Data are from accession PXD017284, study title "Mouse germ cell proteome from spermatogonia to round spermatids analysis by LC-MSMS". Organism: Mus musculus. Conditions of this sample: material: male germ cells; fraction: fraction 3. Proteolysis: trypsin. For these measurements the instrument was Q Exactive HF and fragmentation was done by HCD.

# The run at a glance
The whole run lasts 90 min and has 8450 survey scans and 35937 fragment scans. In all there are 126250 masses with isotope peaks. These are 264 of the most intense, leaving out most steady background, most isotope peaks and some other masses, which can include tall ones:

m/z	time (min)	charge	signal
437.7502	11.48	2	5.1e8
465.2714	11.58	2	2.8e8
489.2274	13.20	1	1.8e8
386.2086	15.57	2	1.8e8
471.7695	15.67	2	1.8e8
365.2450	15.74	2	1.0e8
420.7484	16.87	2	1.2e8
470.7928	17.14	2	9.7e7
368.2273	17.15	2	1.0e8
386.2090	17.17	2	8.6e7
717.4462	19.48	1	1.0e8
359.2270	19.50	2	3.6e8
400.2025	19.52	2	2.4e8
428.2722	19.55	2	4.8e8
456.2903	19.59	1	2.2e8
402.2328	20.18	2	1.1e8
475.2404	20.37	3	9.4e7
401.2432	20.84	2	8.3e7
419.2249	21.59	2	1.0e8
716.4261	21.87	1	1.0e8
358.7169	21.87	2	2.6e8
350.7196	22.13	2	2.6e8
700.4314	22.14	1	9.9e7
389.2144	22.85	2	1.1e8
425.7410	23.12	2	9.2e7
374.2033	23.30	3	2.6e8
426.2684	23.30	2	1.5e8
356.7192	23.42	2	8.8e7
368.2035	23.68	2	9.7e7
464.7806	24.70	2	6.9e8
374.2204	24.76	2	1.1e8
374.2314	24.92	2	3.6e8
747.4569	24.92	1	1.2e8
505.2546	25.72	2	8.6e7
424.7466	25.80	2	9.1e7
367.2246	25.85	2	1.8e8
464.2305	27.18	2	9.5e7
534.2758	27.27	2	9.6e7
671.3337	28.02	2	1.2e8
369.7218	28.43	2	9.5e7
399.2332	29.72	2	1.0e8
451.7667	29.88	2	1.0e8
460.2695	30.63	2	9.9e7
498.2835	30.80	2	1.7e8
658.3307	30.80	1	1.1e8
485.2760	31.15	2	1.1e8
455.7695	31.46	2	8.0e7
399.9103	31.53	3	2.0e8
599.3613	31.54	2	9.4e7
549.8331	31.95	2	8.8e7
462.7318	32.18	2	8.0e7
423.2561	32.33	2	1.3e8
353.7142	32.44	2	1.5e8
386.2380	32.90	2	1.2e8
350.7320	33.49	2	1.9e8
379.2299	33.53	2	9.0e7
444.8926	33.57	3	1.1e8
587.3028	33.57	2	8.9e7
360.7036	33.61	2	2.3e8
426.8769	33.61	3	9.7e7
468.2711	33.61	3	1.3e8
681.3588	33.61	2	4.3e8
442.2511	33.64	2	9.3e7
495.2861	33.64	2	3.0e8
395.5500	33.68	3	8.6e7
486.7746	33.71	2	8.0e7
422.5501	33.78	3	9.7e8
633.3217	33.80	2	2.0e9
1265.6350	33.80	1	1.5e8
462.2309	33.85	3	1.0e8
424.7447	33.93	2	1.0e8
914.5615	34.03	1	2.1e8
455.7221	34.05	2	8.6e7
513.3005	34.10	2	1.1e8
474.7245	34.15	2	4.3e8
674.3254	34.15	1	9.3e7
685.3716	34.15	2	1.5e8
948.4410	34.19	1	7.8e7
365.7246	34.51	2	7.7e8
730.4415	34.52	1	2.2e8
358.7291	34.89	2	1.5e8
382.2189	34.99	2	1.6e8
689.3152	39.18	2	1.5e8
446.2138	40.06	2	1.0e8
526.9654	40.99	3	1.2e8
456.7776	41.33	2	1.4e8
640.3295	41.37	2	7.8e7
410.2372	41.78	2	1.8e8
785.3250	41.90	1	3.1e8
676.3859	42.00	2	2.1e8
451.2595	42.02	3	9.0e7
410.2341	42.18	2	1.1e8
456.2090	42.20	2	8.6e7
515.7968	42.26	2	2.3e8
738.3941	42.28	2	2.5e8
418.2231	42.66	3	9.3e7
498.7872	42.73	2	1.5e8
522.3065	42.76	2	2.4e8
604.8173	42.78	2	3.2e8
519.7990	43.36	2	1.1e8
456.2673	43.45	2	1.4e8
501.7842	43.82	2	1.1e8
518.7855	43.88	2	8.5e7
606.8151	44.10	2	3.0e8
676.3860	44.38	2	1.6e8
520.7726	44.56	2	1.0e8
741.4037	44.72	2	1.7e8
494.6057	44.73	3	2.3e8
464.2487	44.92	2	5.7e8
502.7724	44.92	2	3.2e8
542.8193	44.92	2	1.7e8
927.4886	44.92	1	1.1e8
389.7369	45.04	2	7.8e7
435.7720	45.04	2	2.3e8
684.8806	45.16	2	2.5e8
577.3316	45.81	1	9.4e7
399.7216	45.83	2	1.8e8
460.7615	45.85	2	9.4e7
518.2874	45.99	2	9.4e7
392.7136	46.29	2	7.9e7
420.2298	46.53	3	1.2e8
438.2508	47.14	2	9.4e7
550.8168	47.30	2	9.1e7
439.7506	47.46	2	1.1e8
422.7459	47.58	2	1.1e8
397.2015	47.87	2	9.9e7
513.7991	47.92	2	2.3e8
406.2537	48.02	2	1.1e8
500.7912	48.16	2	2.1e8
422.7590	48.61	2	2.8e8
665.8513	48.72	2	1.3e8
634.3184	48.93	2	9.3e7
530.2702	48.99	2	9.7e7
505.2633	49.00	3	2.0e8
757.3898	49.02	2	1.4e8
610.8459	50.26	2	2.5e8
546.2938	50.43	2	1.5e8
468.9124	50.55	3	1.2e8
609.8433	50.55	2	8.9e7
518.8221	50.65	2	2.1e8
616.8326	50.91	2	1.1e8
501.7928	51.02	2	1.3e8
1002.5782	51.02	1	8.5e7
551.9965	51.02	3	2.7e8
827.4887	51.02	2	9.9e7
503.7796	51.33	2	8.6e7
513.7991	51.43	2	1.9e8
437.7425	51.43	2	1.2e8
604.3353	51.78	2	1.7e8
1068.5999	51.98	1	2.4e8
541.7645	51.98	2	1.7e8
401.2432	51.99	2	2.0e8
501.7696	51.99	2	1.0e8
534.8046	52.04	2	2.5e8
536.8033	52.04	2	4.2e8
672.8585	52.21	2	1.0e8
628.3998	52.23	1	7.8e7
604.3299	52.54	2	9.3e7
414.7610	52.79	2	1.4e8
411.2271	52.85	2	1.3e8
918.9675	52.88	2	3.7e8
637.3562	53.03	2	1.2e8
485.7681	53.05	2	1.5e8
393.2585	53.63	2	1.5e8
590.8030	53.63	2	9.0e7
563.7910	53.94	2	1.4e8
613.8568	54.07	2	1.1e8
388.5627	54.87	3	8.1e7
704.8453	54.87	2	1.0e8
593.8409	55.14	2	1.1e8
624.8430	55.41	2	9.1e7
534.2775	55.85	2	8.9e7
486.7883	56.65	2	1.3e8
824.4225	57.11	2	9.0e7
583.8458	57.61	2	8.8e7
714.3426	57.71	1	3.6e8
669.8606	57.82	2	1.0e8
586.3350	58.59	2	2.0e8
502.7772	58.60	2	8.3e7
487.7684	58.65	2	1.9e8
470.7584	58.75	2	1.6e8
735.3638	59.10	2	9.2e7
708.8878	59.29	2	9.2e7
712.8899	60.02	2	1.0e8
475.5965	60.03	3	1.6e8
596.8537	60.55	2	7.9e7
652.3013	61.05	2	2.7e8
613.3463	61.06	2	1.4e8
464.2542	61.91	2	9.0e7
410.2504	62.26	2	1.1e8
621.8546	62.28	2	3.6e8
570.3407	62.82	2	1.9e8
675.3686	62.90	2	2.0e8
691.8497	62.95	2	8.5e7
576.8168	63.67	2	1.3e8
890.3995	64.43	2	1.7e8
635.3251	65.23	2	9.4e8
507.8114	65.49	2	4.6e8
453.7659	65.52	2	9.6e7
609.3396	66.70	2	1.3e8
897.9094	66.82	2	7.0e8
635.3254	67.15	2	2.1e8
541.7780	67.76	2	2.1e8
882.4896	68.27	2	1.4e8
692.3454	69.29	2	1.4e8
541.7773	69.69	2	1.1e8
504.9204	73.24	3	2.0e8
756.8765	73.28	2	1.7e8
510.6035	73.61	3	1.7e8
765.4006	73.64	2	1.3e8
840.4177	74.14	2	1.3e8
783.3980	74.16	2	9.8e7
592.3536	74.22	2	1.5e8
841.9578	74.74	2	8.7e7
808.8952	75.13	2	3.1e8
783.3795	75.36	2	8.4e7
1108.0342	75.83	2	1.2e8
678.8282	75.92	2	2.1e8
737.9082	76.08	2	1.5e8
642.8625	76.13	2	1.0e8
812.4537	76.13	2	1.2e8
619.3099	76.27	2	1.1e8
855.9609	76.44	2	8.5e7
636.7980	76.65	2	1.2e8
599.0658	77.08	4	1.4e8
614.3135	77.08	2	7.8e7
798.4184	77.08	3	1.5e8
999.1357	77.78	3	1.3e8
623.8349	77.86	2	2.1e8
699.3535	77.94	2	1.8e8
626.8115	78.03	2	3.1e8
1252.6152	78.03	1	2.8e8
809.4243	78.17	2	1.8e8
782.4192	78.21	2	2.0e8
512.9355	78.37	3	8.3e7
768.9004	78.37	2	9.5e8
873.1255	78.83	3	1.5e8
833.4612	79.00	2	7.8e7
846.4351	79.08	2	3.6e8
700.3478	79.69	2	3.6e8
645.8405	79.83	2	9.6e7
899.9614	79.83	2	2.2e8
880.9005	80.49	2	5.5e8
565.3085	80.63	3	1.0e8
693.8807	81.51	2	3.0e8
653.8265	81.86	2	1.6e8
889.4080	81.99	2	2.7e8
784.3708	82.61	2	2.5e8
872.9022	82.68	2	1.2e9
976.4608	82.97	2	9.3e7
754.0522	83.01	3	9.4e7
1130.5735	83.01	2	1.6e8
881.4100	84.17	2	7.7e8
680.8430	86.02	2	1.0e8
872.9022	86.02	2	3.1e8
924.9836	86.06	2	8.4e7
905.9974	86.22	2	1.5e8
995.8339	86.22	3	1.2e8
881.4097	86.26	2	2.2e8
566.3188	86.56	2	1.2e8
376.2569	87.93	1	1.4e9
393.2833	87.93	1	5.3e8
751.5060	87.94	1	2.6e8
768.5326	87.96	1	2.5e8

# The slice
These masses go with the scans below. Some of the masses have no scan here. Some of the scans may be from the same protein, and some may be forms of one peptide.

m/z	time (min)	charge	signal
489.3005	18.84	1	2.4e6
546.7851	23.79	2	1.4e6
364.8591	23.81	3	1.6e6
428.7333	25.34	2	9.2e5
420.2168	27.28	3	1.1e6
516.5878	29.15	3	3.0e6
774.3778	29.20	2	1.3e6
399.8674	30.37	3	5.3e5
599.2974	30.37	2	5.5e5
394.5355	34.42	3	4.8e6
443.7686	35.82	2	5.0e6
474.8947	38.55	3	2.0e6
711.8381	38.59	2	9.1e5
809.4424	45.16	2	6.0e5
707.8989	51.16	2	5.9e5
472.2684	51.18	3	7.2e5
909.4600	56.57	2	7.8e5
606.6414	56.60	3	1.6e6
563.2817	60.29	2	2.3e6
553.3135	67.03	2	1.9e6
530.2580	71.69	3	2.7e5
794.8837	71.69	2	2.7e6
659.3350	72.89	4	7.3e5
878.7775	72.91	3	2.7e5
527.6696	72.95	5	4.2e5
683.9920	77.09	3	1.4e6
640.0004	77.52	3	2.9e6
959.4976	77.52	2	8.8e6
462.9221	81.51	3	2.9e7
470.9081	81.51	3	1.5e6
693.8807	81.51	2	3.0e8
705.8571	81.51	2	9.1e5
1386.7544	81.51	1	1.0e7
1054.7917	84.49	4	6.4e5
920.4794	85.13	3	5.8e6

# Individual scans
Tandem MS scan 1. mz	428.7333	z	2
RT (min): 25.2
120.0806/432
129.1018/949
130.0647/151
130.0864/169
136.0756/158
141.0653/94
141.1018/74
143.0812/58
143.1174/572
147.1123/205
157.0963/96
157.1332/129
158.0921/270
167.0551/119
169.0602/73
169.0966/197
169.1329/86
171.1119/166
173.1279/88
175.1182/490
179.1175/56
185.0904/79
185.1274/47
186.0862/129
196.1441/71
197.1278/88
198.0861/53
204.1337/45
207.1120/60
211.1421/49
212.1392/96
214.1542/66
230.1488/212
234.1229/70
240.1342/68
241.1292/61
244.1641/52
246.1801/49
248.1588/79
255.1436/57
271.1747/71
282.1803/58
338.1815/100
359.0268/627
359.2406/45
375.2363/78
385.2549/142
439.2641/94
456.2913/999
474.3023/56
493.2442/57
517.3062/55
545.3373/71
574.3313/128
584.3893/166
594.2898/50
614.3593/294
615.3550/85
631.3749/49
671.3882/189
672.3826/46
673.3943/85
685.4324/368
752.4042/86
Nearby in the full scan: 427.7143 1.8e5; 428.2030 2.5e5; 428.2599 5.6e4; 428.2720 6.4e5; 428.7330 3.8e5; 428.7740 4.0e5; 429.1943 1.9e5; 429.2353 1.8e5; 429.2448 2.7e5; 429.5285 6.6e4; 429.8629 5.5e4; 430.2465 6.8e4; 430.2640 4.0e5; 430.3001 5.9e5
Candidates:
1) AGGSQPALR: probable
From: Zinc transporter ZIP13 (Slc39a13, Q8BZH0)
Interpreted peaks: {"175.1182": "y1+", "359.2406": "y3+", "456.2913": "y4+", "671.3882": "y6+", "186.0862": "b3+", "271.1747": "y2-NH3+", "439.2641": "y4-NH3+", "158.0921": "a3+", "282.1803": "internal-PAL"}

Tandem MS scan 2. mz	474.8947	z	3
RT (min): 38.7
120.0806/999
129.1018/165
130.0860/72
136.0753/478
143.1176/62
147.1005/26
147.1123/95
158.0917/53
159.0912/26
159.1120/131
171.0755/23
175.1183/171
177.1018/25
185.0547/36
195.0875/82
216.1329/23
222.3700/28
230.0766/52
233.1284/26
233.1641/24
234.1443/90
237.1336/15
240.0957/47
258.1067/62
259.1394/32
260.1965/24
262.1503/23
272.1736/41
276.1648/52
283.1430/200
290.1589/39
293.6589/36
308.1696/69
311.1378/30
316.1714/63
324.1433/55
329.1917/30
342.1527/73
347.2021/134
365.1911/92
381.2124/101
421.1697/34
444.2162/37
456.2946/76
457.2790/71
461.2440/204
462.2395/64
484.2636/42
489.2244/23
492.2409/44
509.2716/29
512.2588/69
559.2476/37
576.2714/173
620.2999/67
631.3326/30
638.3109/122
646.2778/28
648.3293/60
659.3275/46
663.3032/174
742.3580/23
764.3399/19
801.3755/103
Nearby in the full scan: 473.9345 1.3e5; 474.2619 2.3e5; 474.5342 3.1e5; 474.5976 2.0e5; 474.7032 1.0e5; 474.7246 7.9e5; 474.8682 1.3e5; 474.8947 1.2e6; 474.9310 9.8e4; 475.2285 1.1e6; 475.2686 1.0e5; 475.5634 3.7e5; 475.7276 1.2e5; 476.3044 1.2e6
Candidates:
1) AVHGFFTSN(deam)NATR: probable
From: 26S proteasome non-ATPase regulatory subunit 3 (Psmd3, P14685)
Interpreted peaks: {"175.1183": "y1+", "276.1648": "y2+", "347.2021": "y3+", "461.2440": "y4+", "576.2714": "y5+", "663.3032": "y6+", "308.1696": "b3+", "365.1911": "b4+", "512.2588": "b5+", "659.3275": "b6+", "158.0917": "y1-NH3+", "259.1394": "y2-NH3+", "329.1917": "y3-H2O+", "444.2162": "y4-NH3+", "559.2476": "y5-NH3+", "646.2778": "y6-NH3+", "290.1589": "b3-H2O+", "742.3580": "b7-H2O+", "143.1176": "a2+", "484.2636": "a5+", "631.3326": "a6+", "195.0875": "internal-HG", "230.0766": "internal-N(deam)N", "237.1336": "internal-VH", "342.1527": "internal-HGF", "489.2244": "internal-HGFF", "120.0806": "immonium F"}

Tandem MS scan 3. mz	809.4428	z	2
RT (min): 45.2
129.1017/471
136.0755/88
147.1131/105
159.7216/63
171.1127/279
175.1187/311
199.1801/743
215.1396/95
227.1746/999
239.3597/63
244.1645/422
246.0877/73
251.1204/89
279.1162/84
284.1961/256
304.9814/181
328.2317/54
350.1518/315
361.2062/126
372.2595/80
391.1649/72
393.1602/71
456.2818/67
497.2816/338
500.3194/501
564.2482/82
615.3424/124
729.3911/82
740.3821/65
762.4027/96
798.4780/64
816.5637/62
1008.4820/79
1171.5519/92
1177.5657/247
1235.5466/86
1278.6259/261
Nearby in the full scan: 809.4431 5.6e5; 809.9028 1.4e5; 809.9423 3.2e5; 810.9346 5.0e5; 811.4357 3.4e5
Candidates:
1) LLITGTEQFN(deam)QKPK: confident
From: Golgi-specific brefeldin A-resistance guanine nucleotide exchange factor 1 (Gbf1, Q6DFZ1)
Interpreted peaks: {"147.1131": "y1+", "244.1645": "y2+", "372.2595": "y3+", "500.3194": "y4+", "615.3424": "y5+", "762.4027": "y6+", "1278.6259": "y11+", "227.1746": "b2+", "129.1017": "y1-H2O+", "199.1801": "a2+", "215.1396": "internal-IT"}

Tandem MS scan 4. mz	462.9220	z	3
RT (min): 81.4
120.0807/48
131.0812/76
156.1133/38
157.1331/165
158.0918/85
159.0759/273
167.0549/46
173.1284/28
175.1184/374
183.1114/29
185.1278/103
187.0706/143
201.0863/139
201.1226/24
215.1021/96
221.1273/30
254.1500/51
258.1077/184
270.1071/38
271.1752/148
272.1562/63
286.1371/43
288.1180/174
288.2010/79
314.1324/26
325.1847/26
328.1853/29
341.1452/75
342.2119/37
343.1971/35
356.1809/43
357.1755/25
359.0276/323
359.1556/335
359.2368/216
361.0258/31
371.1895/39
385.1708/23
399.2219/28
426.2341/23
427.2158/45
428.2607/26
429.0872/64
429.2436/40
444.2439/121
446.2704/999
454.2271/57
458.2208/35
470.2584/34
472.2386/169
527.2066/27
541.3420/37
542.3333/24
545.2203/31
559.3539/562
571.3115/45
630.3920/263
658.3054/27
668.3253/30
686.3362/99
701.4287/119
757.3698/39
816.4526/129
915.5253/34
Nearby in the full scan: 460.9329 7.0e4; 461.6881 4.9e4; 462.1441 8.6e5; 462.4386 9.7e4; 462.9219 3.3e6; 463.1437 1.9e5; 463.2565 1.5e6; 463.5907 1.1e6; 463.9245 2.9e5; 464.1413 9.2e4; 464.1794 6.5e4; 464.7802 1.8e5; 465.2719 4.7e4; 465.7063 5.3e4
Candidates:
1) TGEAIVDAALSALR: confident
From: Protein disulfide-isomerase A6 (Pdia6, Q922R8)
Interpreted peaks: {"175.1184": "y1+", "288.2010": "y2+", "359.2368": "y3+", "446.2704": "y4+", "559.3539": "y5+", "630.3920": "y6+", "701.4287": "y7+", "816.4526": "y8+", "915.5253": "y9+", "159.0759": "b2+", "288.1180": "b3+", "359.1556": "b4+", "472.2386": "b5+", "571.3115": "b6+", "686.3362": "b7+", "757.3698": "b8+", "158.0918": "y1-NH3+", "271.1752": "y2-NH3+", "342.2119": "y3-NH3+", "428.2607": "y4-H2O+", "429.2436": "y4-NH3+", "541.3420": "y5-H2O+", "542.3333": "y5-NH3+", "270.1071": "b3-H2O+", "341.1452": "b4-H2O+", "454.2271": "b5-H2O+", "668.3253": "b7-H2O+", "131.0812": "a2+", "444.2439": "a5+", "157.1331": "internal-AI-CO", "173.1284": "internal-LS-CO", "183.1114": "internal-LS-H2O", "185.1278": "internal-AI", "187.0706": "internal-GE", "201.0863": "internal-EA", "201.1226": "internal-LS", "215.1021": "internal-VD", "258.1077": "internal-GEA", "286.1371": "internal-VDA", "328.1853": "internal-IVD", "343.1971": "internal-AALS", "357.1755": "internal-VDAA", "371.1895": "internal-GEAI", "399.2219": "internal-AIVD"}

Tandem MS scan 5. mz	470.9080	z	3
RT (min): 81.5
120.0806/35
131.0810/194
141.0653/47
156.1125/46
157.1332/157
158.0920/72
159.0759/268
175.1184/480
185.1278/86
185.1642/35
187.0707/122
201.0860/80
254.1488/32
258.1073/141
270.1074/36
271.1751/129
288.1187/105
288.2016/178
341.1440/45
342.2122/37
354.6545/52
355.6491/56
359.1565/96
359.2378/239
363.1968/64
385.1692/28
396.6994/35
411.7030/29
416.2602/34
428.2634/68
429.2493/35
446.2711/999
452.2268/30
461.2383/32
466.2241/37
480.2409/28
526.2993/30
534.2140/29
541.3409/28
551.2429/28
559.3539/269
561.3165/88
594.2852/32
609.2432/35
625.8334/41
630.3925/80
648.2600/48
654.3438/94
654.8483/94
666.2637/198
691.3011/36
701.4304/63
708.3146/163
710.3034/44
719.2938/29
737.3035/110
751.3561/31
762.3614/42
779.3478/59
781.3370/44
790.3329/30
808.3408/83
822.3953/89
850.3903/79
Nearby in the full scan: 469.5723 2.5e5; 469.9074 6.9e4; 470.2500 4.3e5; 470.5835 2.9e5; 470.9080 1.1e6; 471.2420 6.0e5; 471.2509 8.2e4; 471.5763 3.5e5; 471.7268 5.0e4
Against scan 4, the neutral mass is about 23.96 Da heavier. Recurring here: that scan's b4+, y1+, y2+, y3+, y4+, y5+, y6+ and y7+. Shifted by that mass: that scan's b8+ to 781.3370.
Candidates:
1) TGEAIVDAALSALR with an aluminium ion in place of three protons (+23.958 Da) (unlocalised): probable
From: Protein disulfide-isomerase A6 (Pdia6, Q922R8)
Interpreted peaks: {"175.1184": "y1+", "288.2016": "y2+", "359.2378": "y3+", "446.2711": "y4+", "559.3539": "y5+", "630.3925": "y6+", "701.4304": "y7+", "159.0759": "b2+", "288.1187": "b3+", "359.1565": "b4+", "781.3370": "b8+", "158.0920": "y1-NH3+", "271.1751": "y2-NH3+", "342.2122": "y3-NH3+", "428.2634": "y4-H2O+", "429.2493": "y4-NH3+", "541.3409": "y5-H2O+", "822.3953": "y8-H2O+", "411.7030": "y8-H2O++", "461.2383": "y9-H2O++", "141.0653": "b2-H2O+", "270.1074": "b3-H2O+", "341.1440": "b4-H2O+", "131.0810": "a2+", "157.1332": "internal-AI-CO", "185.1278": "internal-AI", "187.0707": "internal-GE", "201.0860": "internal-EA", "258.1073": "internal-GEA"}

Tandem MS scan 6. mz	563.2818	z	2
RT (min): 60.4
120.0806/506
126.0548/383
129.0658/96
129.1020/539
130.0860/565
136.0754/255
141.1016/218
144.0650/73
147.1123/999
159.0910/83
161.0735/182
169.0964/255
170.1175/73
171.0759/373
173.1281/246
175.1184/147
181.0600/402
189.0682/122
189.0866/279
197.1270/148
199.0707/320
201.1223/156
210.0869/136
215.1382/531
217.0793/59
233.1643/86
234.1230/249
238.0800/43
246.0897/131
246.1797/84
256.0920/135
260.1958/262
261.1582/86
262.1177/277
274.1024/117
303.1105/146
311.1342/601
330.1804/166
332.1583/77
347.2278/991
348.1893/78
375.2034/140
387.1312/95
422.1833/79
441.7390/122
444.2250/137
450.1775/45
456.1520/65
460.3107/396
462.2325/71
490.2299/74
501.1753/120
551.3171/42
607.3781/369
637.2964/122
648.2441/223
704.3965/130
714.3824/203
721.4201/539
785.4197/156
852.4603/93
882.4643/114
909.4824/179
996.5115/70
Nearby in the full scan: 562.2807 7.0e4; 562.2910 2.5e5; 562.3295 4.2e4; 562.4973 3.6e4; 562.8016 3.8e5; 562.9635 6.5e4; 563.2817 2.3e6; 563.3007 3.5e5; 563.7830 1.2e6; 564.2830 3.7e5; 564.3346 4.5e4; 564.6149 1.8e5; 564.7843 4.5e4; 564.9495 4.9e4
Candidates:
1) ESGMNFISIK: confident
From: Peroxisomal ATPase PEX1 (Pex1, Q5BL07)
Interpreted peaks: {"147.1123": "y1+", "260.1958": "y2+", "347.2278": "y3+", "460.3107": "y4+", "607.3781": "y5+", "721.4201": "y6+", "852.4603": "y7+", "909.4824": "y8+", "996.5115": "y9+", "217.0793": "b2+", "274.1024": "b3+", "129.1020": "y1-H2O+", "130.0860": "y1-NH3+", "704.3965": "y6-NH3+", "199.0707": "b2-H2O+", "256.0920": "b3-H2O+", "387.1312": "b4-H2O+", "501.1753": "b5-H2O+", "648.2441": "b6-H2O+", "189.0866": "a2+", "161.0735": "internal-GM-CO", "173.1281": "internal-IS-CO", "189.0682": "internal-GM", "201.1223": "internal-IS", "233.1643": "internal-FI-CO", "234.1230": "internal-NF-CO", "246.0897": "internal-MN", "261.1582": "internal-FI", "262.1177": "internal-NF", "303.1105": "internal-GMN", "330.1804": "internal-FIS-H2O", "348.1893": "internal-FIS", "375.2034": "internal-NFI", "450.1775": "internal-GMNF", "462.2325": "internal-NFIS", "120.0806": "immonium F"}

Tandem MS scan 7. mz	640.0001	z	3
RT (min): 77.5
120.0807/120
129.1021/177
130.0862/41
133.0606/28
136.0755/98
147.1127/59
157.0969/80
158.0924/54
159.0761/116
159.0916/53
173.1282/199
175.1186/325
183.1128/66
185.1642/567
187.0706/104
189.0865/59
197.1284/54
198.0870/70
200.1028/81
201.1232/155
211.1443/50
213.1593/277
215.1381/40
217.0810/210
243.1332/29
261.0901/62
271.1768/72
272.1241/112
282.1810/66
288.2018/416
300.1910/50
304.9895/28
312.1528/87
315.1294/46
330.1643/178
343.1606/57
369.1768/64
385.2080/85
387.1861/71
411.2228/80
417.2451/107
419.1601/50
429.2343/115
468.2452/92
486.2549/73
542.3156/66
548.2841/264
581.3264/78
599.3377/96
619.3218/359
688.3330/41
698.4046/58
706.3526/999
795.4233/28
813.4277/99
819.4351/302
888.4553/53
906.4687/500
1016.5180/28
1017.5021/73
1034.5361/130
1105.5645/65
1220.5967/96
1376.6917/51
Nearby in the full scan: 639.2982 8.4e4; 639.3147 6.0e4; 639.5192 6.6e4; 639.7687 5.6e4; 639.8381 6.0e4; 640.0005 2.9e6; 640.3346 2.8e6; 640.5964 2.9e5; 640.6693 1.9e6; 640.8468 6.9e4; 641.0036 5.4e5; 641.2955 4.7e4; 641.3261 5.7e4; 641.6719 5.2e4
Candidates:
1) VLSELGVDAQSLSAMEIR: confident
From: Isoleucine--tRNA ligase, mitochondrial (Iars2, Q8BIJ6)
Interpreted peaks: {"175.1186": "y1+", "288.2018": "y2+", "417.2451": "y3+", "548.2841": "y4+", "619.3218": "y5+", "706.3526": "y6+", "819.4351": "y7+", "906.4687": "y8+", "1034.5361": "y9+", "1105.5645": "y10+", "1220.5967": "y11+", "1376.6917": "y13+", "213.1593": "b2+", "300.1910": "b3+", "429.2343": "b4+", "542.3156": "b5+", "599.3377": "b6+", "698.4046": "b7+", "813.4277": "b8+", "158.0924": "y1-NH3+", "271.1768": "y2-NH3+", "888.4553": "y8-H2O+", "1016.5180": "y9-H2O+", "1017.5021": "y9-NH3+", "282.1810": "b3-H2O+", "411.2228": "b4-H2O+", "581.3264": "b6-H2O+", "795.4233": "b8-H2O+", "185.1642": "a2+", "129.1021": "internal-GV-CO", "157.0969": "internal-GV", "159.0761": "internal-SA", "173.1282": "internal-LS-CO", "183.1128": "internal-LS-H2O", "187.0706": "internal-DA", "189.0865": "internal-SE-CO", "200.1028": "internal-AQ", "201.1232": "internal-LS", "215.1381": "internal-EL-CO", "217.0810": "internal-SE", "243.1332": "internal-EL", "261.0901": "internal-ME", "272.1241": "internal-GVD", "312.1528": "internal-LSE-H2O", "315.1294": "internal-DAQ", "330.1643": "internal-LSE", "343.1606": "internal-GVDA", "385.2080": "internal-LGVD", "387.1861": "internal-SELG", "419.1601": "internal-SAME"}

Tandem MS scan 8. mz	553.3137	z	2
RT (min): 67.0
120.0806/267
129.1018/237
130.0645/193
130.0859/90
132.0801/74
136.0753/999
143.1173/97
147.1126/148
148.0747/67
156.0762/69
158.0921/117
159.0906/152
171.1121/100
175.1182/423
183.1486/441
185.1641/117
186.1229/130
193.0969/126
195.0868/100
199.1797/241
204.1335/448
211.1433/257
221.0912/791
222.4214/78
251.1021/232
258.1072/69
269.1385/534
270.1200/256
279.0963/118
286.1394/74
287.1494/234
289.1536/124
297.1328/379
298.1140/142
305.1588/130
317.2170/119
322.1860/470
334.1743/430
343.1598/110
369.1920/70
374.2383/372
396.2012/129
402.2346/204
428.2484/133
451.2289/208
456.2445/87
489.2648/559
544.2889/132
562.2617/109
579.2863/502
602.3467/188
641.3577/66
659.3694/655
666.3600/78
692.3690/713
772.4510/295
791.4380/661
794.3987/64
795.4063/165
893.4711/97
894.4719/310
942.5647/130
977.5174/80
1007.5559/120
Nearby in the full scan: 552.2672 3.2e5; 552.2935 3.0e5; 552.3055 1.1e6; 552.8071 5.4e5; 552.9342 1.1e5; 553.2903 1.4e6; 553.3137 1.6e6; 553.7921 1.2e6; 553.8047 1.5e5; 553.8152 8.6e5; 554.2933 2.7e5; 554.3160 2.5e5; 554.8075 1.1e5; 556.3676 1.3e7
Candidates:
1) YGLIGLN(deam)GIGK: confident
From: ATP-binding cassette sub-family F member 2 (Abcf2, Q99LE6)
Interpreted peaks: {"147.1126": "y1+", "204.1335": "y2+", "317.2170": "y3+", "374.2383": "y4+", "489.2648": "y5+", "602.3467": "y6+", "659.3694": "y7+", "772.4510": "y8+", "942.5647": "y10+", "221.0912": "b2+", "334.1743": "b3+", "129.1018": "y1-H2O+", "130.0859": "y1-NH3+", "186.1229": "y2-H2O+", "193.0969": "a2+", "286.1394": "internal-GLN(deam)", "343.1598": "internal-GLN(deam)G", "136.0753": "immonium Y"}

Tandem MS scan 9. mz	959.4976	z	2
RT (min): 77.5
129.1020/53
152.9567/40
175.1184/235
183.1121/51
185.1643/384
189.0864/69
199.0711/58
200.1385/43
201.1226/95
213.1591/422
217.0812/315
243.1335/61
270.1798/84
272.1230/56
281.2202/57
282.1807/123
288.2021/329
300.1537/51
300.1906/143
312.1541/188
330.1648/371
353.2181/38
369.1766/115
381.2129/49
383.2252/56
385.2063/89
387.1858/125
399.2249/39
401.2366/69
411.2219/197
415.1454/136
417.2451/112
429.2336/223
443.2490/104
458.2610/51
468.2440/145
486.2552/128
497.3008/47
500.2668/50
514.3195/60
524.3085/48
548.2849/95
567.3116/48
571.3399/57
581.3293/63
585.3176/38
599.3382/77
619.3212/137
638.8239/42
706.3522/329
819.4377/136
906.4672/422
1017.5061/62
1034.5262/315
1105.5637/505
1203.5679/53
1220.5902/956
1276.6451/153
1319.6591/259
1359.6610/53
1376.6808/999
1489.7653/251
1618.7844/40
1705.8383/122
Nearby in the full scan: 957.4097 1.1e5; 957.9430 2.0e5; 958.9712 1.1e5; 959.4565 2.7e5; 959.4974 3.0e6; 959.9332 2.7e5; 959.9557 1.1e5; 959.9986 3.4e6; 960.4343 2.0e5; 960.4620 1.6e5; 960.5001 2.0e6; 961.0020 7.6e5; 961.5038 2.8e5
Same neutral mass as scan 7, in a different charge state and at about the same time. The peaks in common include that scan's y5+, y6+, y7+, y8+, y9+, y10+, y11+ and y13+.
Candidates:
1) VLSELGVDAQSLSAMEIR: confident
From: Isoleucine--tRNA ligase, mitochondrial (Iars2, Q8BIJ6)
Interpreted peaks: {"175.1184": "y1+", "288.2021": "y2+", "417.2451": "y3+", "548.2849": "y4+", "619.3212": "y5+", "706.3522": "y6+", "819.4377": "y7+", "906.4672": "y8+", "1034.5262": "y9+", "1105.5637": "y10+", "1220.5902": "y11+", "1319.6591": "y12+", "1376.6808": "y13+", "1489.7653": "y14+", "1705.8383": "y16+", "213.1591": "b2+", "300.1906": "b3+", "429.2336": "b4+", "599.3382": "b6+", "1017.5061": "y9-NH3+", "1203.5679": "y11-NH3+", "1359.6610": "y13-NH3+", "282.1807": "b3-H2O+", "411.2219": "b4-H2O+", "524.3085": "b5-H2O+", "581.3293": "b6-H2O+", "185.1643": "a2+", "401.2366": "a4+", "571.3399": "a6+", "183.1121": "internal-LS-H2O", "189.0864": "internal-SE-CO", "199.0711": "internal-SE-H2O", "201.1226": "internal-LS", "217.0812": "internal-SE", "243.1335": "internal-EL", "270.1798": "internal-LGV", "272.1230": "internal-GVD", "300.1537": "internal-ELG", "312.1541": "internal-LSE-H2O", "330.1648": "internal-LSE", "385.2063": "internal-LGVD", "387.1858": "internal-SELG", "399.2249": "internal-ELGV", "443.2490": "internal-LSEL"}

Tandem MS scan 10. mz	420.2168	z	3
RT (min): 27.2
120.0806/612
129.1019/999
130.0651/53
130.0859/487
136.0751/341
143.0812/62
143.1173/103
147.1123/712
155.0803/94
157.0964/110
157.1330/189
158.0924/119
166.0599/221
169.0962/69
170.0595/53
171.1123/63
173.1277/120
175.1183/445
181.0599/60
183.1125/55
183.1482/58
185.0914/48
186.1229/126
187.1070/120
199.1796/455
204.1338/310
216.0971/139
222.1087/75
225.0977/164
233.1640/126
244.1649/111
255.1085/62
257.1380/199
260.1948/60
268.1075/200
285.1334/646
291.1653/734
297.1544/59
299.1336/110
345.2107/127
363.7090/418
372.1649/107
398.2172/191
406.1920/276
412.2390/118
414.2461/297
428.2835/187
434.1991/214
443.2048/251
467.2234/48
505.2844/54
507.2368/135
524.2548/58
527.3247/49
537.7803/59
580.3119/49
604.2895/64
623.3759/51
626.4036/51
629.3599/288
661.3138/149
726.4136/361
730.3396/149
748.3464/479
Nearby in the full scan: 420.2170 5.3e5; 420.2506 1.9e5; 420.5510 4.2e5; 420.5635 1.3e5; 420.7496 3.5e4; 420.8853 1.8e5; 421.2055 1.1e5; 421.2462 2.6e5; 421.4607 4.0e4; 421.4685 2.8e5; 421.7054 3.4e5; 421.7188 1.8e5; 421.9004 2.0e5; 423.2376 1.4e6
Candidates: no reliable match

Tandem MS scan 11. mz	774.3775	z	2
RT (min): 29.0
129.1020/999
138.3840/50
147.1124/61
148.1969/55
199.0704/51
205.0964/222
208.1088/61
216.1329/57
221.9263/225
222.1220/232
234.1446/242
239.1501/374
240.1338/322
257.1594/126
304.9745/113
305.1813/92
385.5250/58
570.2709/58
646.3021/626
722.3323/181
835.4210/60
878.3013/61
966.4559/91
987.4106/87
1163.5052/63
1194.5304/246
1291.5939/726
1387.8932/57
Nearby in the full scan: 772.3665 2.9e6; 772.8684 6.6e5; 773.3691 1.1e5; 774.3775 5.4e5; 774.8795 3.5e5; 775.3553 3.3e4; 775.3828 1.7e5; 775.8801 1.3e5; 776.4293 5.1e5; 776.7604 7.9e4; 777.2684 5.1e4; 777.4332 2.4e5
Candidates:
1) KQPPMMLNSSEASK: confident
From: Kinesin-like protein KIF11 (Kif11, Q6P9P6)
Interpreted peaks: {"147.1124": "y1+", "234.1446": "y2+", "305.1813": "y3+", "722.3323": "y7+", "835.4210": "y8+", "966.4559": "y9+", "1194.5304": "y11+", "1291.5939": "y12+", "646.3021": "y12++", "257.1594": "b2+", "129.1020": "y1-H2O+", "216.1329": "y2-H2O+", "239.1501": "b2-H2O+", "240.1338": "b2-NH3+"}

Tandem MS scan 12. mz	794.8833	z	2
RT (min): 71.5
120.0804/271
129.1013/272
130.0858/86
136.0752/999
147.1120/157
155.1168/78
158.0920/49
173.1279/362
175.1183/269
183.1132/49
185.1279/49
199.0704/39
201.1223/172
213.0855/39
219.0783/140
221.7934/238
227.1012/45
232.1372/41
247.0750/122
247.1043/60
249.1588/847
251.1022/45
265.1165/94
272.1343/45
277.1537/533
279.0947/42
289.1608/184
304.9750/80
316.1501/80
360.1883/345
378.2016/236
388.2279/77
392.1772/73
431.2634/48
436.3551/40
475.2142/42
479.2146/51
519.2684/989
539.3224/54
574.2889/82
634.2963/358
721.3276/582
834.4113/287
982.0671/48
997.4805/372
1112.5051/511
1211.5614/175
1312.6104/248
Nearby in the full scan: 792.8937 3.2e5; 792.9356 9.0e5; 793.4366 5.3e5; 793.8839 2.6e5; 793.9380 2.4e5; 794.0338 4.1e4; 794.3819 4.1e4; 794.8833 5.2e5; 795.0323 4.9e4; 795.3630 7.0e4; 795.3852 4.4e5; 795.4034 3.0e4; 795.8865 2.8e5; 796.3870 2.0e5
Candidates:
1) LYTVDYLSN(deam)MVGGR: confident
From: Bleomycin hydrolase (Blmh, Q8R016)
Interpreted peaks: {"175.1183": "y1+", "232.1372": "y2+", "289.1608": "y3+", "388.2279": "y4+", "519.2684": "y5+", "634.2963": "y6+", "721.3276": "y7+", "834.4113": "y8+", "997.4805": "y9+", "1112.5051": "y10+", "1211.5614": "y11+", "1312.6104": "y12+", "277.1537": "b2+", "378.2016": "b3+", "158.0920": "y1-NH3+", "272.1343": "y3-NH3+", "360.1883": "b3-H2O+", "574.2889": "b5-H2O+", "249.1588": "a2+", "173.1279": "internal-TV-CO", "183.1132": "internal-TV-H2O", "201.1223": "internal-TV", "219.0783": "internal-N(deam)M-CO", "247.0750": "internal-N(deam)M", "251.1022": "internal-DY-CO", "265.1165": "internal-YT", "279.0947": "internal-DY", "316.1501": "internal-TVD", "392.1772": "internal-DYL", "479.2146": "internal-YTVD", "136.0752": "immonium Y"}

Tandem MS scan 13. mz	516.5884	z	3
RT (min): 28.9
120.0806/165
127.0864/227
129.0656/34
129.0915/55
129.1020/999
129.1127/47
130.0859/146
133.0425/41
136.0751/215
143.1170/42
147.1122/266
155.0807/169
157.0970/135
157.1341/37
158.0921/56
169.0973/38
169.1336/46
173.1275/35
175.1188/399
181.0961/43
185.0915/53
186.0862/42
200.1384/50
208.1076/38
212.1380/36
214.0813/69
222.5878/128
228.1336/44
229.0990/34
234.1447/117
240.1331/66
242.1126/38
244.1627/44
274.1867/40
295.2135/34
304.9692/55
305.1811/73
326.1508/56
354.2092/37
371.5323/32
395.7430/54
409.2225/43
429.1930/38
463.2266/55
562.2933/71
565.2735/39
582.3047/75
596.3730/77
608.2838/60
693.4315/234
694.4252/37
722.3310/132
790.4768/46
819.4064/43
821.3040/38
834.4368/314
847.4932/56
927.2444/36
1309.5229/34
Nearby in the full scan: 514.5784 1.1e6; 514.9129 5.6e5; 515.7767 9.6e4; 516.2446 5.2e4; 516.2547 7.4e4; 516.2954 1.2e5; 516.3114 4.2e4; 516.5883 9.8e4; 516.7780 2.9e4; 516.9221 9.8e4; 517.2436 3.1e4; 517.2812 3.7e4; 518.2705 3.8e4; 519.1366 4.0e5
The same neutral mass as scan 11, at another charge and at about the same time. Shared peaks include scan 11's y1+, y2+, y3+ and y7+.
Candidates:
1) KQPPMMLNSSEASK: confident
From: Kinesin-like protein KIF11 (Kif11, Q6P9P6)
Interpreted peaks: {"147.1122": "y1+", "234.1447": "y2+", "305.1811": "y3+", "608.2838": "y6+", "722.3310": "y7+", "354.2092": "b3+", "582.3047": "b5+", "129.1020": "y1-H2O+", "130.0859": "y1-NH3+", "240.1331": "b2-NH3+", "120.0806": "b2-H2O++", "169.0973": "b3-NH3++", "565.2735": "b5-NH3+", "326.1508": "internal-PPM"}

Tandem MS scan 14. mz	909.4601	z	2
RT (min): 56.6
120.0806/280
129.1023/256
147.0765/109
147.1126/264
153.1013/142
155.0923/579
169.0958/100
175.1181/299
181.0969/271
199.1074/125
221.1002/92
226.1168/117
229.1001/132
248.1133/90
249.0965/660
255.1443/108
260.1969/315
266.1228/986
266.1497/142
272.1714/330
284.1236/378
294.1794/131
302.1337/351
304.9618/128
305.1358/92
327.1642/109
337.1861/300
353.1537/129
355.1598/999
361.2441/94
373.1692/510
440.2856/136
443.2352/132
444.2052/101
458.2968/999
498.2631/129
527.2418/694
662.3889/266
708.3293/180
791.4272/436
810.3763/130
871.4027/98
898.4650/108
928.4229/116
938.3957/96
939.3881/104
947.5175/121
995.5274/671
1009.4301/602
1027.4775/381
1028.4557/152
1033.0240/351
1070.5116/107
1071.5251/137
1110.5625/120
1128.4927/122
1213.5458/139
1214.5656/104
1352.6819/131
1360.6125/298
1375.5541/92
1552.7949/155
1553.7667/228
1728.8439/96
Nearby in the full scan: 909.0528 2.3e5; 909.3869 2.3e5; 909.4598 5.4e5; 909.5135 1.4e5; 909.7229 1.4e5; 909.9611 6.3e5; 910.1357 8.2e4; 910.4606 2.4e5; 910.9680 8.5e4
Candidates:
1) HQSLGGQYGVQ(deam)GFPTIK: confident
From: Protein disulfide-isomerase A6 (Pdia6, Q922R8)
Interpreted peaks: {"147.1126": "y1+", "260.1969": "y2+", "361.2441": "y3+", "458.2968": "y4+", "662.3889": "y6+", "791.4272": "y7+", "947.5175": "y9+", "1110.5625": "y10+", "1352.6819": "y13+", "1552.7949": "y15+", "266.1228": "b2+", "353.1537": "b3+", "708.3293": "b7+", "871.4027": "b8+", "928.4229": "b9+", "1027.4775": "b10+", "1213.5458": "b12+", "1360.6125": "b13+", "129.1023": "y1-H2O+", "440.2856": "y4-H2O+", "248.1133": "b2-H2O+", "249.0965": "b2-NH3+", "120.0806": "immonium F"}

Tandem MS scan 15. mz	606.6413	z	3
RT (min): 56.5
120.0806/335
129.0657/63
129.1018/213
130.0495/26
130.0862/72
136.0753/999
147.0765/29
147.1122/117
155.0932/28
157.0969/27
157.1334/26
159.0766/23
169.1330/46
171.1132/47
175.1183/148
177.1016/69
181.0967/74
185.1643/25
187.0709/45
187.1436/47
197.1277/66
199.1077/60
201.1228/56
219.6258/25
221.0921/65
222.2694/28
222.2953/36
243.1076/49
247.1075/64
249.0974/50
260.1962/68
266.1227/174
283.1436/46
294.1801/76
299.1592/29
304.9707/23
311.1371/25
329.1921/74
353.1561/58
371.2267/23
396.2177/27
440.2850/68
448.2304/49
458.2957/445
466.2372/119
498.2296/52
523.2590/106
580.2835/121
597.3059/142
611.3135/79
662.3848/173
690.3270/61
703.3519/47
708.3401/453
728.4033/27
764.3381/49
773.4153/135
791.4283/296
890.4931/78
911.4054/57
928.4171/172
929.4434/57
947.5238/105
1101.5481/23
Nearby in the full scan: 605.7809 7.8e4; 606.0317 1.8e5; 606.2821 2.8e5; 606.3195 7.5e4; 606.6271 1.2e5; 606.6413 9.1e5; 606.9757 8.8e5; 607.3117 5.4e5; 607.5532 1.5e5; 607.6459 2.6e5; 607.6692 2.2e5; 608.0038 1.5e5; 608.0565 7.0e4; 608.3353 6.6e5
Same neutral mass as scan 14, at another charge and at about the same time. Shared peaks include that scan's b7+, b9+, y1+, y2+, y4+, y6+, y7+ and y9+.
Candidates:
1) HQSLGGQYGVQ(deam)GFPTIK: confident
From: Protein disulfide-isomerase A6 (Pdia6, Q922R8)
Interpreted peaks: {"147.1122": "y1+", "260.1962": "y2+", "458.2957": "y4+", "662.3848": "y6+", "791.4283": "y7+", "396.2177": "y7++", "890.4931": "y8+", "947.5238": "y9+", "266.1227": "b2+", "353.1561": "b3+", "466.2372": "b4+", "523.2590": "b5+", "580.2835": "b6+", "708.3401": "b7+", "928.4171": "b9+", "129.1018": "y1-H2O+", "130.0862": "y1-NH3+", "440.2850": "y4-H2O+", "294.1801": "y5-H2O++", "773.4153": "y7-H2O+", "611.3135": "y11-NH3++", "249.0974": "b2-NH3+", "448.2304": "b4-H2O+", "690.3270": "b7-H2O+", "911.4054": "b9-NH3+", "157.0969": "internal-GV", "159.0766": "internal-Q(deam)G-CO", "171.1132": "internal-LG", "181.0967": "internal-PT-H2O", "187.0709": "internal-Q(deam)G", "199.1077": "internal-PT", "201.1228": "internal-SL", "221.0921": "internal-YG", "243.1076": "internal-GGQ", "120.0806": "immonium F", "136.0753": "immonium Y"}

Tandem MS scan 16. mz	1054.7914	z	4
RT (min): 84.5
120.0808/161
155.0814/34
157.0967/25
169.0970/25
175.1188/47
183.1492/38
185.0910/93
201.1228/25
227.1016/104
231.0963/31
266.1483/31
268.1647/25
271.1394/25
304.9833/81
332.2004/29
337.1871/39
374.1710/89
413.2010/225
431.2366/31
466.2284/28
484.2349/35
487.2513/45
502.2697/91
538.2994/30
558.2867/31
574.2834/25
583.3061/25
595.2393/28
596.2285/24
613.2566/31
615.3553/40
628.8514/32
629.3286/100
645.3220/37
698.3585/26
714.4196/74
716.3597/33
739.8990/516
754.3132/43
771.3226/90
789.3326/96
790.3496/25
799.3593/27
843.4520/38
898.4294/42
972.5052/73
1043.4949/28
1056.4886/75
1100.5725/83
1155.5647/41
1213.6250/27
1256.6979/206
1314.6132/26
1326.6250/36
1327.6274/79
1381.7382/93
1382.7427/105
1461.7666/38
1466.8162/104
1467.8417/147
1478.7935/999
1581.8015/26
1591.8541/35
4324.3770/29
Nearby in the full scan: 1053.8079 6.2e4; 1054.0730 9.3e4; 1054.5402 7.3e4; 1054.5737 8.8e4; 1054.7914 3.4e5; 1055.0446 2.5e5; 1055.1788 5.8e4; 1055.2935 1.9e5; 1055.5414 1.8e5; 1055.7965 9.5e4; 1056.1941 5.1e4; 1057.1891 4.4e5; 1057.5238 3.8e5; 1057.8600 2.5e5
Candidates: no peptide assigned

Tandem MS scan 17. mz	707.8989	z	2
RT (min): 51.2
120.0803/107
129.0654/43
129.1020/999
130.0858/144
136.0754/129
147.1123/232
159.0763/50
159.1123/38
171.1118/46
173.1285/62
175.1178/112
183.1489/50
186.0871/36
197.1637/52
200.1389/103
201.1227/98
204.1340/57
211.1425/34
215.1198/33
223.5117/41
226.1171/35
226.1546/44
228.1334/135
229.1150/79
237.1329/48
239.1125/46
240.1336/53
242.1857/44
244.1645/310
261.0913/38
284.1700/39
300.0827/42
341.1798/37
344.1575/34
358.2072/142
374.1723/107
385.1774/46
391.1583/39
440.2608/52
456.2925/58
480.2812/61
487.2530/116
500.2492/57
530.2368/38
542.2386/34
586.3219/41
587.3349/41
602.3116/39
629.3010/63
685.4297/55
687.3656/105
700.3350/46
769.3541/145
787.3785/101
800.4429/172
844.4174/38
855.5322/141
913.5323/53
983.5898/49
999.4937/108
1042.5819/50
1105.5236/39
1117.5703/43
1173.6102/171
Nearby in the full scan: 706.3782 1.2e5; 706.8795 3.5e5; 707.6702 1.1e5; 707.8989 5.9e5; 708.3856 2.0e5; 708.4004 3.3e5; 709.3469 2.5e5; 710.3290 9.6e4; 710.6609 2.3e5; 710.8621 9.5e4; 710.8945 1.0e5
Candidates:
1) KLMEIITVENPK: confident
From: Golgi-specific brefeldin A-resistance guanine nucleotide exchange factor 1 (Gbf1, Q6DFZ1)
Interpreted peaks: {"147.1123": "y1+", "244.1645": "y2+", "358.2072": "y3+", "487.2530": "y4+", "586.3219": "y5+", "687.3656": "y6+", "800.4429": "y7+", "913.5323": "y8+", "1042.5819": "y9+", "1173.6102": "y10+", "242.1857": "b2+", "129.1020": "y1-H2O+", "130.0858": "y1-NH3+", "226.1546": "y2-H2O+", "341.1798": "y3-NH3+", "374.1723": "internal-LME"}

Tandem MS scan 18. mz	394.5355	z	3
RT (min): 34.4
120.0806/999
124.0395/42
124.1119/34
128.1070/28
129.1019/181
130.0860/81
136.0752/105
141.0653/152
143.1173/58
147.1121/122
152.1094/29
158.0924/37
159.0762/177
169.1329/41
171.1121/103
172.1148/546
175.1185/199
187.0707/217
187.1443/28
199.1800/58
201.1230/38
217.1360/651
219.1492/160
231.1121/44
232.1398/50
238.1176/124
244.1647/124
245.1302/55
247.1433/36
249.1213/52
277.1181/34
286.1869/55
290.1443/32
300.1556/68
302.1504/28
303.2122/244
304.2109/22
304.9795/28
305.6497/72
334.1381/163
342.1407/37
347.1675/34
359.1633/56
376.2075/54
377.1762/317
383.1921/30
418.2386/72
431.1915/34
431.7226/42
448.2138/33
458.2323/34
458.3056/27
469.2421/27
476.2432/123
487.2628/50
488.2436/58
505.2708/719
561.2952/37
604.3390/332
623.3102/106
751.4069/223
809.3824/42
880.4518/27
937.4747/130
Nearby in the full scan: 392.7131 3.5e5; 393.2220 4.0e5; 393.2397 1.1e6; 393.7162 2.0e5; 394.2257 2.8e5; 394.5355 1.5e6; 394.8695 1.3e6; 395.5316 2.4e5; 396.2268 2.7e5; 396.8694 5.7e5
Candidates:
1) MIGEFVSDRK: confident
From: Golgi-specific brefeldin A-resistance guanine nucleotide exchange factor 1 (Gbf1, Q6DFZ1)
Interpreted peaks: {"147.1121": "y1+", "303.2122": "y2+", "152.1094": "y2++", "418.2386": "y3+", "505.2708": "y4+", "604.3390": "y5+", "751.4069": "y6+", "376.2075": "y6++", "880.4518": "y7+", "937.4747": "y8+", "469.2421": "y8++", "245.1302": "b2+", "302.1504": "b3+", "431.1915": "b4+", "129.1019": "y1-H2O+", "130.0860": "y1-NH3+", "286.1869": "y2-NH3+", "487.2628": "y4-H2O+", "488.2436": "y4-NH3+", "431.7226": "y7-H2O++", "217.1360": "a2+", "143.1173": "internal-IG-CO", "159.0762": "internal-GE-CO", "171.1121": "internal-IG", "187.0707": "internal-GE", "219.1492": "internal-FV-CO", "247.1433": "internal-FV", "249.1213": "internal-EF-CO", "277.1181": "internal-EF", "300.1556": "internal-IGE", "334.1381": "internal-GEF", "359.1633": "internal-SDR", "458.2323": "internal-VSDR", "120.0806": "immonium F"}

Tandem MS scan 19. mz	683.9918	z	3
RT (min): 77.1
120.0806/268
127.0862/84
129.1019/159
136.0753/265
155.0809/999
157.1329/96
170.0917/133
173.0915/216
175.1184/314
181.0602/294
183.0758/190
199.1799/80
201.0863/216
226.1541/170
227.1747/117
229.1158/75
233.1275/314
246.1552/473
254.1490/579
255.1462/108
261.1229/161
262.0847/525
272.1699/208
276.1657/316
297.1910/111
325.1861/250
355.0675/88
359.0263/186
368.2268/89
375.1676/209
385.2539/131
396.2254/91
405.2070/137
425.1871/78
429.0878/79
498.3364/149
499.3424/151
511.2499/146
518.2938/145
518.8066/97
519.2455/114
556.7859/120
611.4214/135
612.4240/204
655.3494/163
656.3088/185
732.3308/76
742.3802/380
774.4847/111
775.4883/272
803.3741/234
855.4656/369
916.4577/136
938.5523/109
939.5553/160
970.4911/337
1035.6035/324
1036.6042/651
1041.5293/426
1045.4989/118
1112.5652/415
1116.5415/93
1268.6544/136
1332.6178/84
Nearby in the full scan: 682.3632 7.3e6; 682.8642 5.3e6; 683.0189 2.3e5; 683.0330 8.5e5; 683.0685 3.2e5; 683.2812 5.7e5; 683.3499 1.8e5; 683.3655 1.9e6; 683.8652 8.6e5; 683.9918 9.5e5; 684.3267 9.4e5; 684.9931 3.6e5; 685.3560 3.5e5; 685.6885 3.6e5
Candidates:
1) NM(ox)LLVMDTAEIFHSADAR: confident
From: Golgi-specific brefeldin A-resistance guanine nucleotide exchange factor 1 (Gbf1, Q6DFZ1)
Interpreted peaks: {"175.1184": "y1+", "246.1552": "y2+", "519.2455": "y5+", "656.3088": "y6+", "803.3741": "y7+", "916.4577": "y8+", "1045.4989": "y9+", "1116.5415": "y10+", "1332.6178": "y12+", "732.3308": "y13++", "262.0847": "b2+", "375.1676": "b3+", "120.0806": "immonium F"}

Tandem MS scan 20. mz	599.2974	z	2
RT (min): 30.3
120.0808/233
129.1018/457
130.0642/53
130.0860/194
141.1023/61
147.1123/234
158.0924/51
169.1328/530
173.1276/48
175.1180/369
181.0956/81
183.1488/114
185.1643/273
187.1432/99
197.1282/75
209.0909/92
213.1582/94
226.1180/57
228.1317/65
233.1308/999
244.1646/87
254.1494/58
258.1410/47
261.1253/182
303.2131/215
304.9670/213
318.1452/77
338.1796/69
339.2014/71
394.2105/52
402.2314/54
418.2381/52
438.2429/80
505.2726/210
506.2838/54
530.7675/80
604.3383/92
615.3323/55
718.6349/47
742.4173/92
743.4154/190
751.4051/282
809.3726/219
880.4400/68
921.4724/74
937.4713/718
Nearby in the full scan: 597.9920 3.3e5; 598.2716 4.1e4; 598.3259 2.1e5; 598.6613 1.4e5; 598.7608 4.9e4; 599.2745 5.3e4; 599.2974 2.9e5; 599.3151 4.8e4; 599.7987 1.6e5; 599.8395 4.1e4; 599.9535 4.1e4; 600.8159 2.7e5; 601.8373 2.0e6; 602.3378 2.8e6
Relative to scan 18, the neutral mass is about 16.00 Da heavier. Recurring here: scan 18's y1+, y2+, y3+, y4+, y5+, y6+, y7+ and y8+. Moved by the same mass: that scan's b2+ to 261.1253, b3+ to 318.1452.
Candidates:
1) M(ox)IGEFVSDRK: confident
From: Golgi-specific brefeldin A-resistance guanine nucleotide exchange factor 1 (Gbf1, Q6DFZ1)
Interpreted peaks: {"147.1123": "y1+", "303.2131": "y2+", "418.2381": "y3+", "505.2726": "y4+", "604.3383": "y5+", "751.4051": "y6+", "880.4400": "y7+", "937.4713": "y8+", "261.1253": "b2+", "318.1452": "b3+", "129.1018": "y1-H2O+", "130.0860": "y1-NH3+", "197.1282": "b2-CH4SO+", "254.1494": "b3-CH4SO+", "233.1308": "a2+", "120.0808": "immonium F"}

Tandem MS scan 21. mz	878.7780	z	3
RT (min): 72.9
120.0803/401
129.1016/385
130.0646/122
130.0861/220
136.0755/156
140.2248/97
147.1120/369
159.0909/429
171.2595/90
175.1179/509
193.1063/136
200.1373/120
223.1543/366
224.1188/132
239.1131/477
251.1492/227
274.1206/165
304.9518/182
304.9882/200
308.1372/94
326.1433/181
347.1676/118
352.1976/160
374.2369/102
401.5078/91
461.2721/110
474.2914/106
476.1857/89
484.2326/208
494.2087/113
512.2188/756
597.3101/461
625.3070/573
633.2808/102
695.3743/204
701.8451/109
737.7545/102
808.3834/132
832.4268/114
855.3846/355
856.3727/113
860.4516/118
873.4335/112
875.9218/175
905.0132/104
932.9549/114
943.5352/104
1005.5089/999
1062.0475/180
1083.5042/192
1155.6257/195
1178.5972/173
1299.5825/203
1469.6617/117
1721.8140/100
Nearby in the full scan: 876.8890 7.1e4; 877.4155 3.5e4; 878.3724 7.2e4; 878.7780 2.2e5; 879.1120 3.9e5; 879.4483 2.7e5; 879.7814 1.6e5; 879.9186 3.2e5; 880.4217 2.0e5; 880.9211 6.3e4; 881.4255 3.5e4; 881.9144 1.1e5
Candidates:
1) WSTHIPLDEERDPLLHSFSNLK: probable
From: Golgi-specific brefeldin A-resistance guanine nucleotide exchange factor 1 (Gbf1, Q6DFZ1)
Interpreted peaks: {"147.1120": "y1+", "374.2369": "y3+", "461.2721": "y4+", "695.3743": "y6+", "832.4268": "y7+", "1155.6257": "y10+", "1005.5089": "y17++", "1062.0475": "y18++", "274.1206": "b2+", "512.2188": "b4+", "625.3070": "b5+", "129.1016": "y1-H2O+", "130.0861": "y1-NH3+", "494.2087": "b4-H2O+", "347.1676": "a3+", "597.3101": "a5+", "223.1543": "internal-HI-CO", "239.1131": "internal-TH", "251.1492": "internal-HI", "326.1433": "internal-STH", "352.1976": "internal-THI", "120.0803": "immonium F", "159.0909": "immonium W"}

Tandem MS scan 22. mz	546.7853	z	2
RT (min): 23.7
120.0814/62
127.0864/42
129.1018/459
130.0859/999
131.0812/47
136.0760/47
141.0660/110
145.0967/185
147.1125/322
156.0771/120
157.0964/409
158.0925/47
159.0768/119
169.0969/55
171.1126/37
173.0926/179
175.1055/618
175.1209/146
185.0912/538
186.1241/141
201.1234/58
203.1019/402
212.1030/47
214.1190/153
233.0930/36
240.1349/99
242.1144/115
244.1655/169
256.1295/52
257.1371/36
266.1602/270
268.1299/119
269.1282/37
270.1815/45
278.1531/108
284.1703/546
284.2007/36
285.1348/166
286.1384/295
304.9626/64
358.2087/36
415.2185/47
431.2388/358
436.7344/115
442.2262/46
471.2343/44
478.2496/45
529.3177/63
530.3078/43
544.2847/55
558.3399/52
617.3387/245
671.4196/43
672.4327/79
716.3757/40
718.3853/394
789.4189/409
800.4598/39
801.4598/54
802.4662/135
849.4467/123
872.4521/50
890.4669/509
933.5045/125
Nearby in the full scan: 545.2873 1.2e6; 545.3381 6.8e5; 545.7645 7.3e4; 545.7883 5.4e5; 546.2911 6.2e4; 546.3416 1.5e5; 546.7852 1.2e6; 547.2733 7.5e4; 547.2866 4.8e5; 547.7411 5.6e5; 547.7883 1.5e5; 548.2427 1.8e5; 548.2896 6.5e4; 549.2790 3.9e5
Candidates:
1) TTTATSVFHK: confident
From: Peroxisomal ATPase PEX1 (Pex1, Q5BL07)
Interpreted peaks: {"147.1125": "y1+", "284.1703": "y2+", "431.2388": "y3+", "530.3078": "y4+", "617.3387": "y5+", "718.3853": "y6+", "789.4189": "y7+", "890.4669": "y8+", "203.1019": "b2+", "129.1018": "y1-H2O+", "130.0859": "y1-NH3+", "266.1602": "y2-H2O+", "872.4521": "y8-H2O+", "436.7344": "y8-H2O++", "185.0912": "b2-H2O+", "286.1384": "b3-H2O+", "175.1055": "a2+", "145.0967": "internal-TA-CO", "173.0926": "internal-TA", "257.1371": "internal-FH-CO", "285.1348": "internal-FH", "471.2343": "internal-SVFH", "120.0814": "immonium F"}

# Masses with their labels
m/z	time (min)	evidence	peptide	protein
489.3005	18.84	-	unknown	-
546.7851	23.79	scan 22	TTTATSVFHK	Pex1
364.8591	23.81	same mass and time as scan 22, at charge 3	TTTATSVFHK	Pex1
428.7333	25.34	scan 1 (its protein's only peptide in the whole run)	AGGSQPALR	Slc39a13 (rests on one peptide)
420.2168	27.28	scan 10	unknown	-
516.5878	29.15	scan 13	KQPPMMLNSSEASK	Kif11
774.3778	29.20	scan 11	KQPPMMLNSSEASK	Kif11
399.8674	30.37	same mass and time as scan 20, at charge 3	M(ox)IGEFVSDRK	Gbf1
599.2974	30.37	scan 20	M(ox)IGEFVSDRK	Gbf1
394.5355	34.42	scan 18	MIGEFVSDRK	Gbf1
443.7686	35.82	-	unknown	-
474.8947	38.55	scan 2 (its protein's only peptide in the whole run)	AVHGFFTSN(deam)NATR	Psmd3 (rests on one peptide)
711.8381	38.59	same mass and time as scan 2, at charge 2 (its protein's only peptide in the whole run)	AVHGFFTSN(deam)NATR	Psmd3 (rests on one peptide)
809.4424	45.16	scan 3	LLITGTEQFN(deam)QKPK	Gbf1
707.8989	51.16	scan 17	KLMEIITVENPK	Gbf1
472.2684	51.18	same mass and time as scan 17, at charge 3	KLMEIITVENPK	Gbf1
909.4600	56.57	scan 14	HQSLGGQYGVQ(deam)GFPTIK	Pdia6
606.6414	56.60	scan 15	HQSLGGQYGVQ(deam)GFPTIK	Pdia6
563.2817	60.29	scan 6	ESGMNFISIK	Pex1
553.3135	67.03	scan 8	YGLIGLN(deam)GIGK	Abcf2
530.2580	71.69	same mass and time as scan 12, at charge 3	LYTVDYLSN(deam)MVGGR	Blmh
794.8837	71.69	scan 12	LYTVDYLSN(deam)MVGGR	Blmh
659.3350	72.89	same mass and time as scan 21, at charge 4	WSTHIPLDEERDPLLHSFSNLK	Gbf1
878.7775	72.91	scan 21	WSTHIPLDEERDPLLHSFSNLK	Gbf1
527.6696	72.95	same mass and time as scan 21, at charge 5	WSTHIPLDEERDPLLHSFSNLK	Gbf1
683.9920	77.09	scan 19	NM(ox)LLVMDTAEIFHSADAR	Gbf1
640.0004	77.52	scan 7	VLSELGVDAQSLSAMEIR	Iars2
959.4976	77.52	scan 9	VLSELGVDAQSLSAMEIR	Iars2
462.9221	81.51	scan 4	TGEAIVDAALSALR	Pdia6
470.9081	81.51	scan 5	TGEAIVDAALSALR + an aluminium ion in place of three protons (+23.958 Da) (site open)	Pdia6
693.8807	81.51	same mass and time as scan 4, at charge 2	TGEAIVDAALSALR	Pdia6
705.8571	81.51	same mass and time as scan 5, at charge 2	TGEAIVDAALSALR with an aluminium ion in place of three protons (+23.958 Da) (unlocalised)	Pdia6
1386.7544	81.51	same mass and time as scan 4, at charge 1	TGEAIVDAALSALR	Pdia6
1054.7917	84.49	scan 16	unknown	-
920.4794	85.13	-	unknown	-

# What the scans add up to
- Scans 3, 17, 18, 19, 20 and 21: 5 peptides of Golgi-specific brefeldin A-resistance guanine nucleotide exchange factor 1 (Gbf1, Q6DFZ1). These scans cover residues 26-47, 501-512, 702-715, 750-759 and 1675-1692 of its 1861 residues.
- Scans 4, 5, 14 and 15: 2 peptides of Protein disulfide-isomerase A6 (Pdia6, Q922R8). These scans cover residues 86-102 and 119-132 of its 440 residues.
- Scans 6 and 22: 2 peptides of Peroxisomal ATPase PEX1 (Pex1, Q5BL07). These scans cover residues 298-307 and 898-907 of its 1284 residues.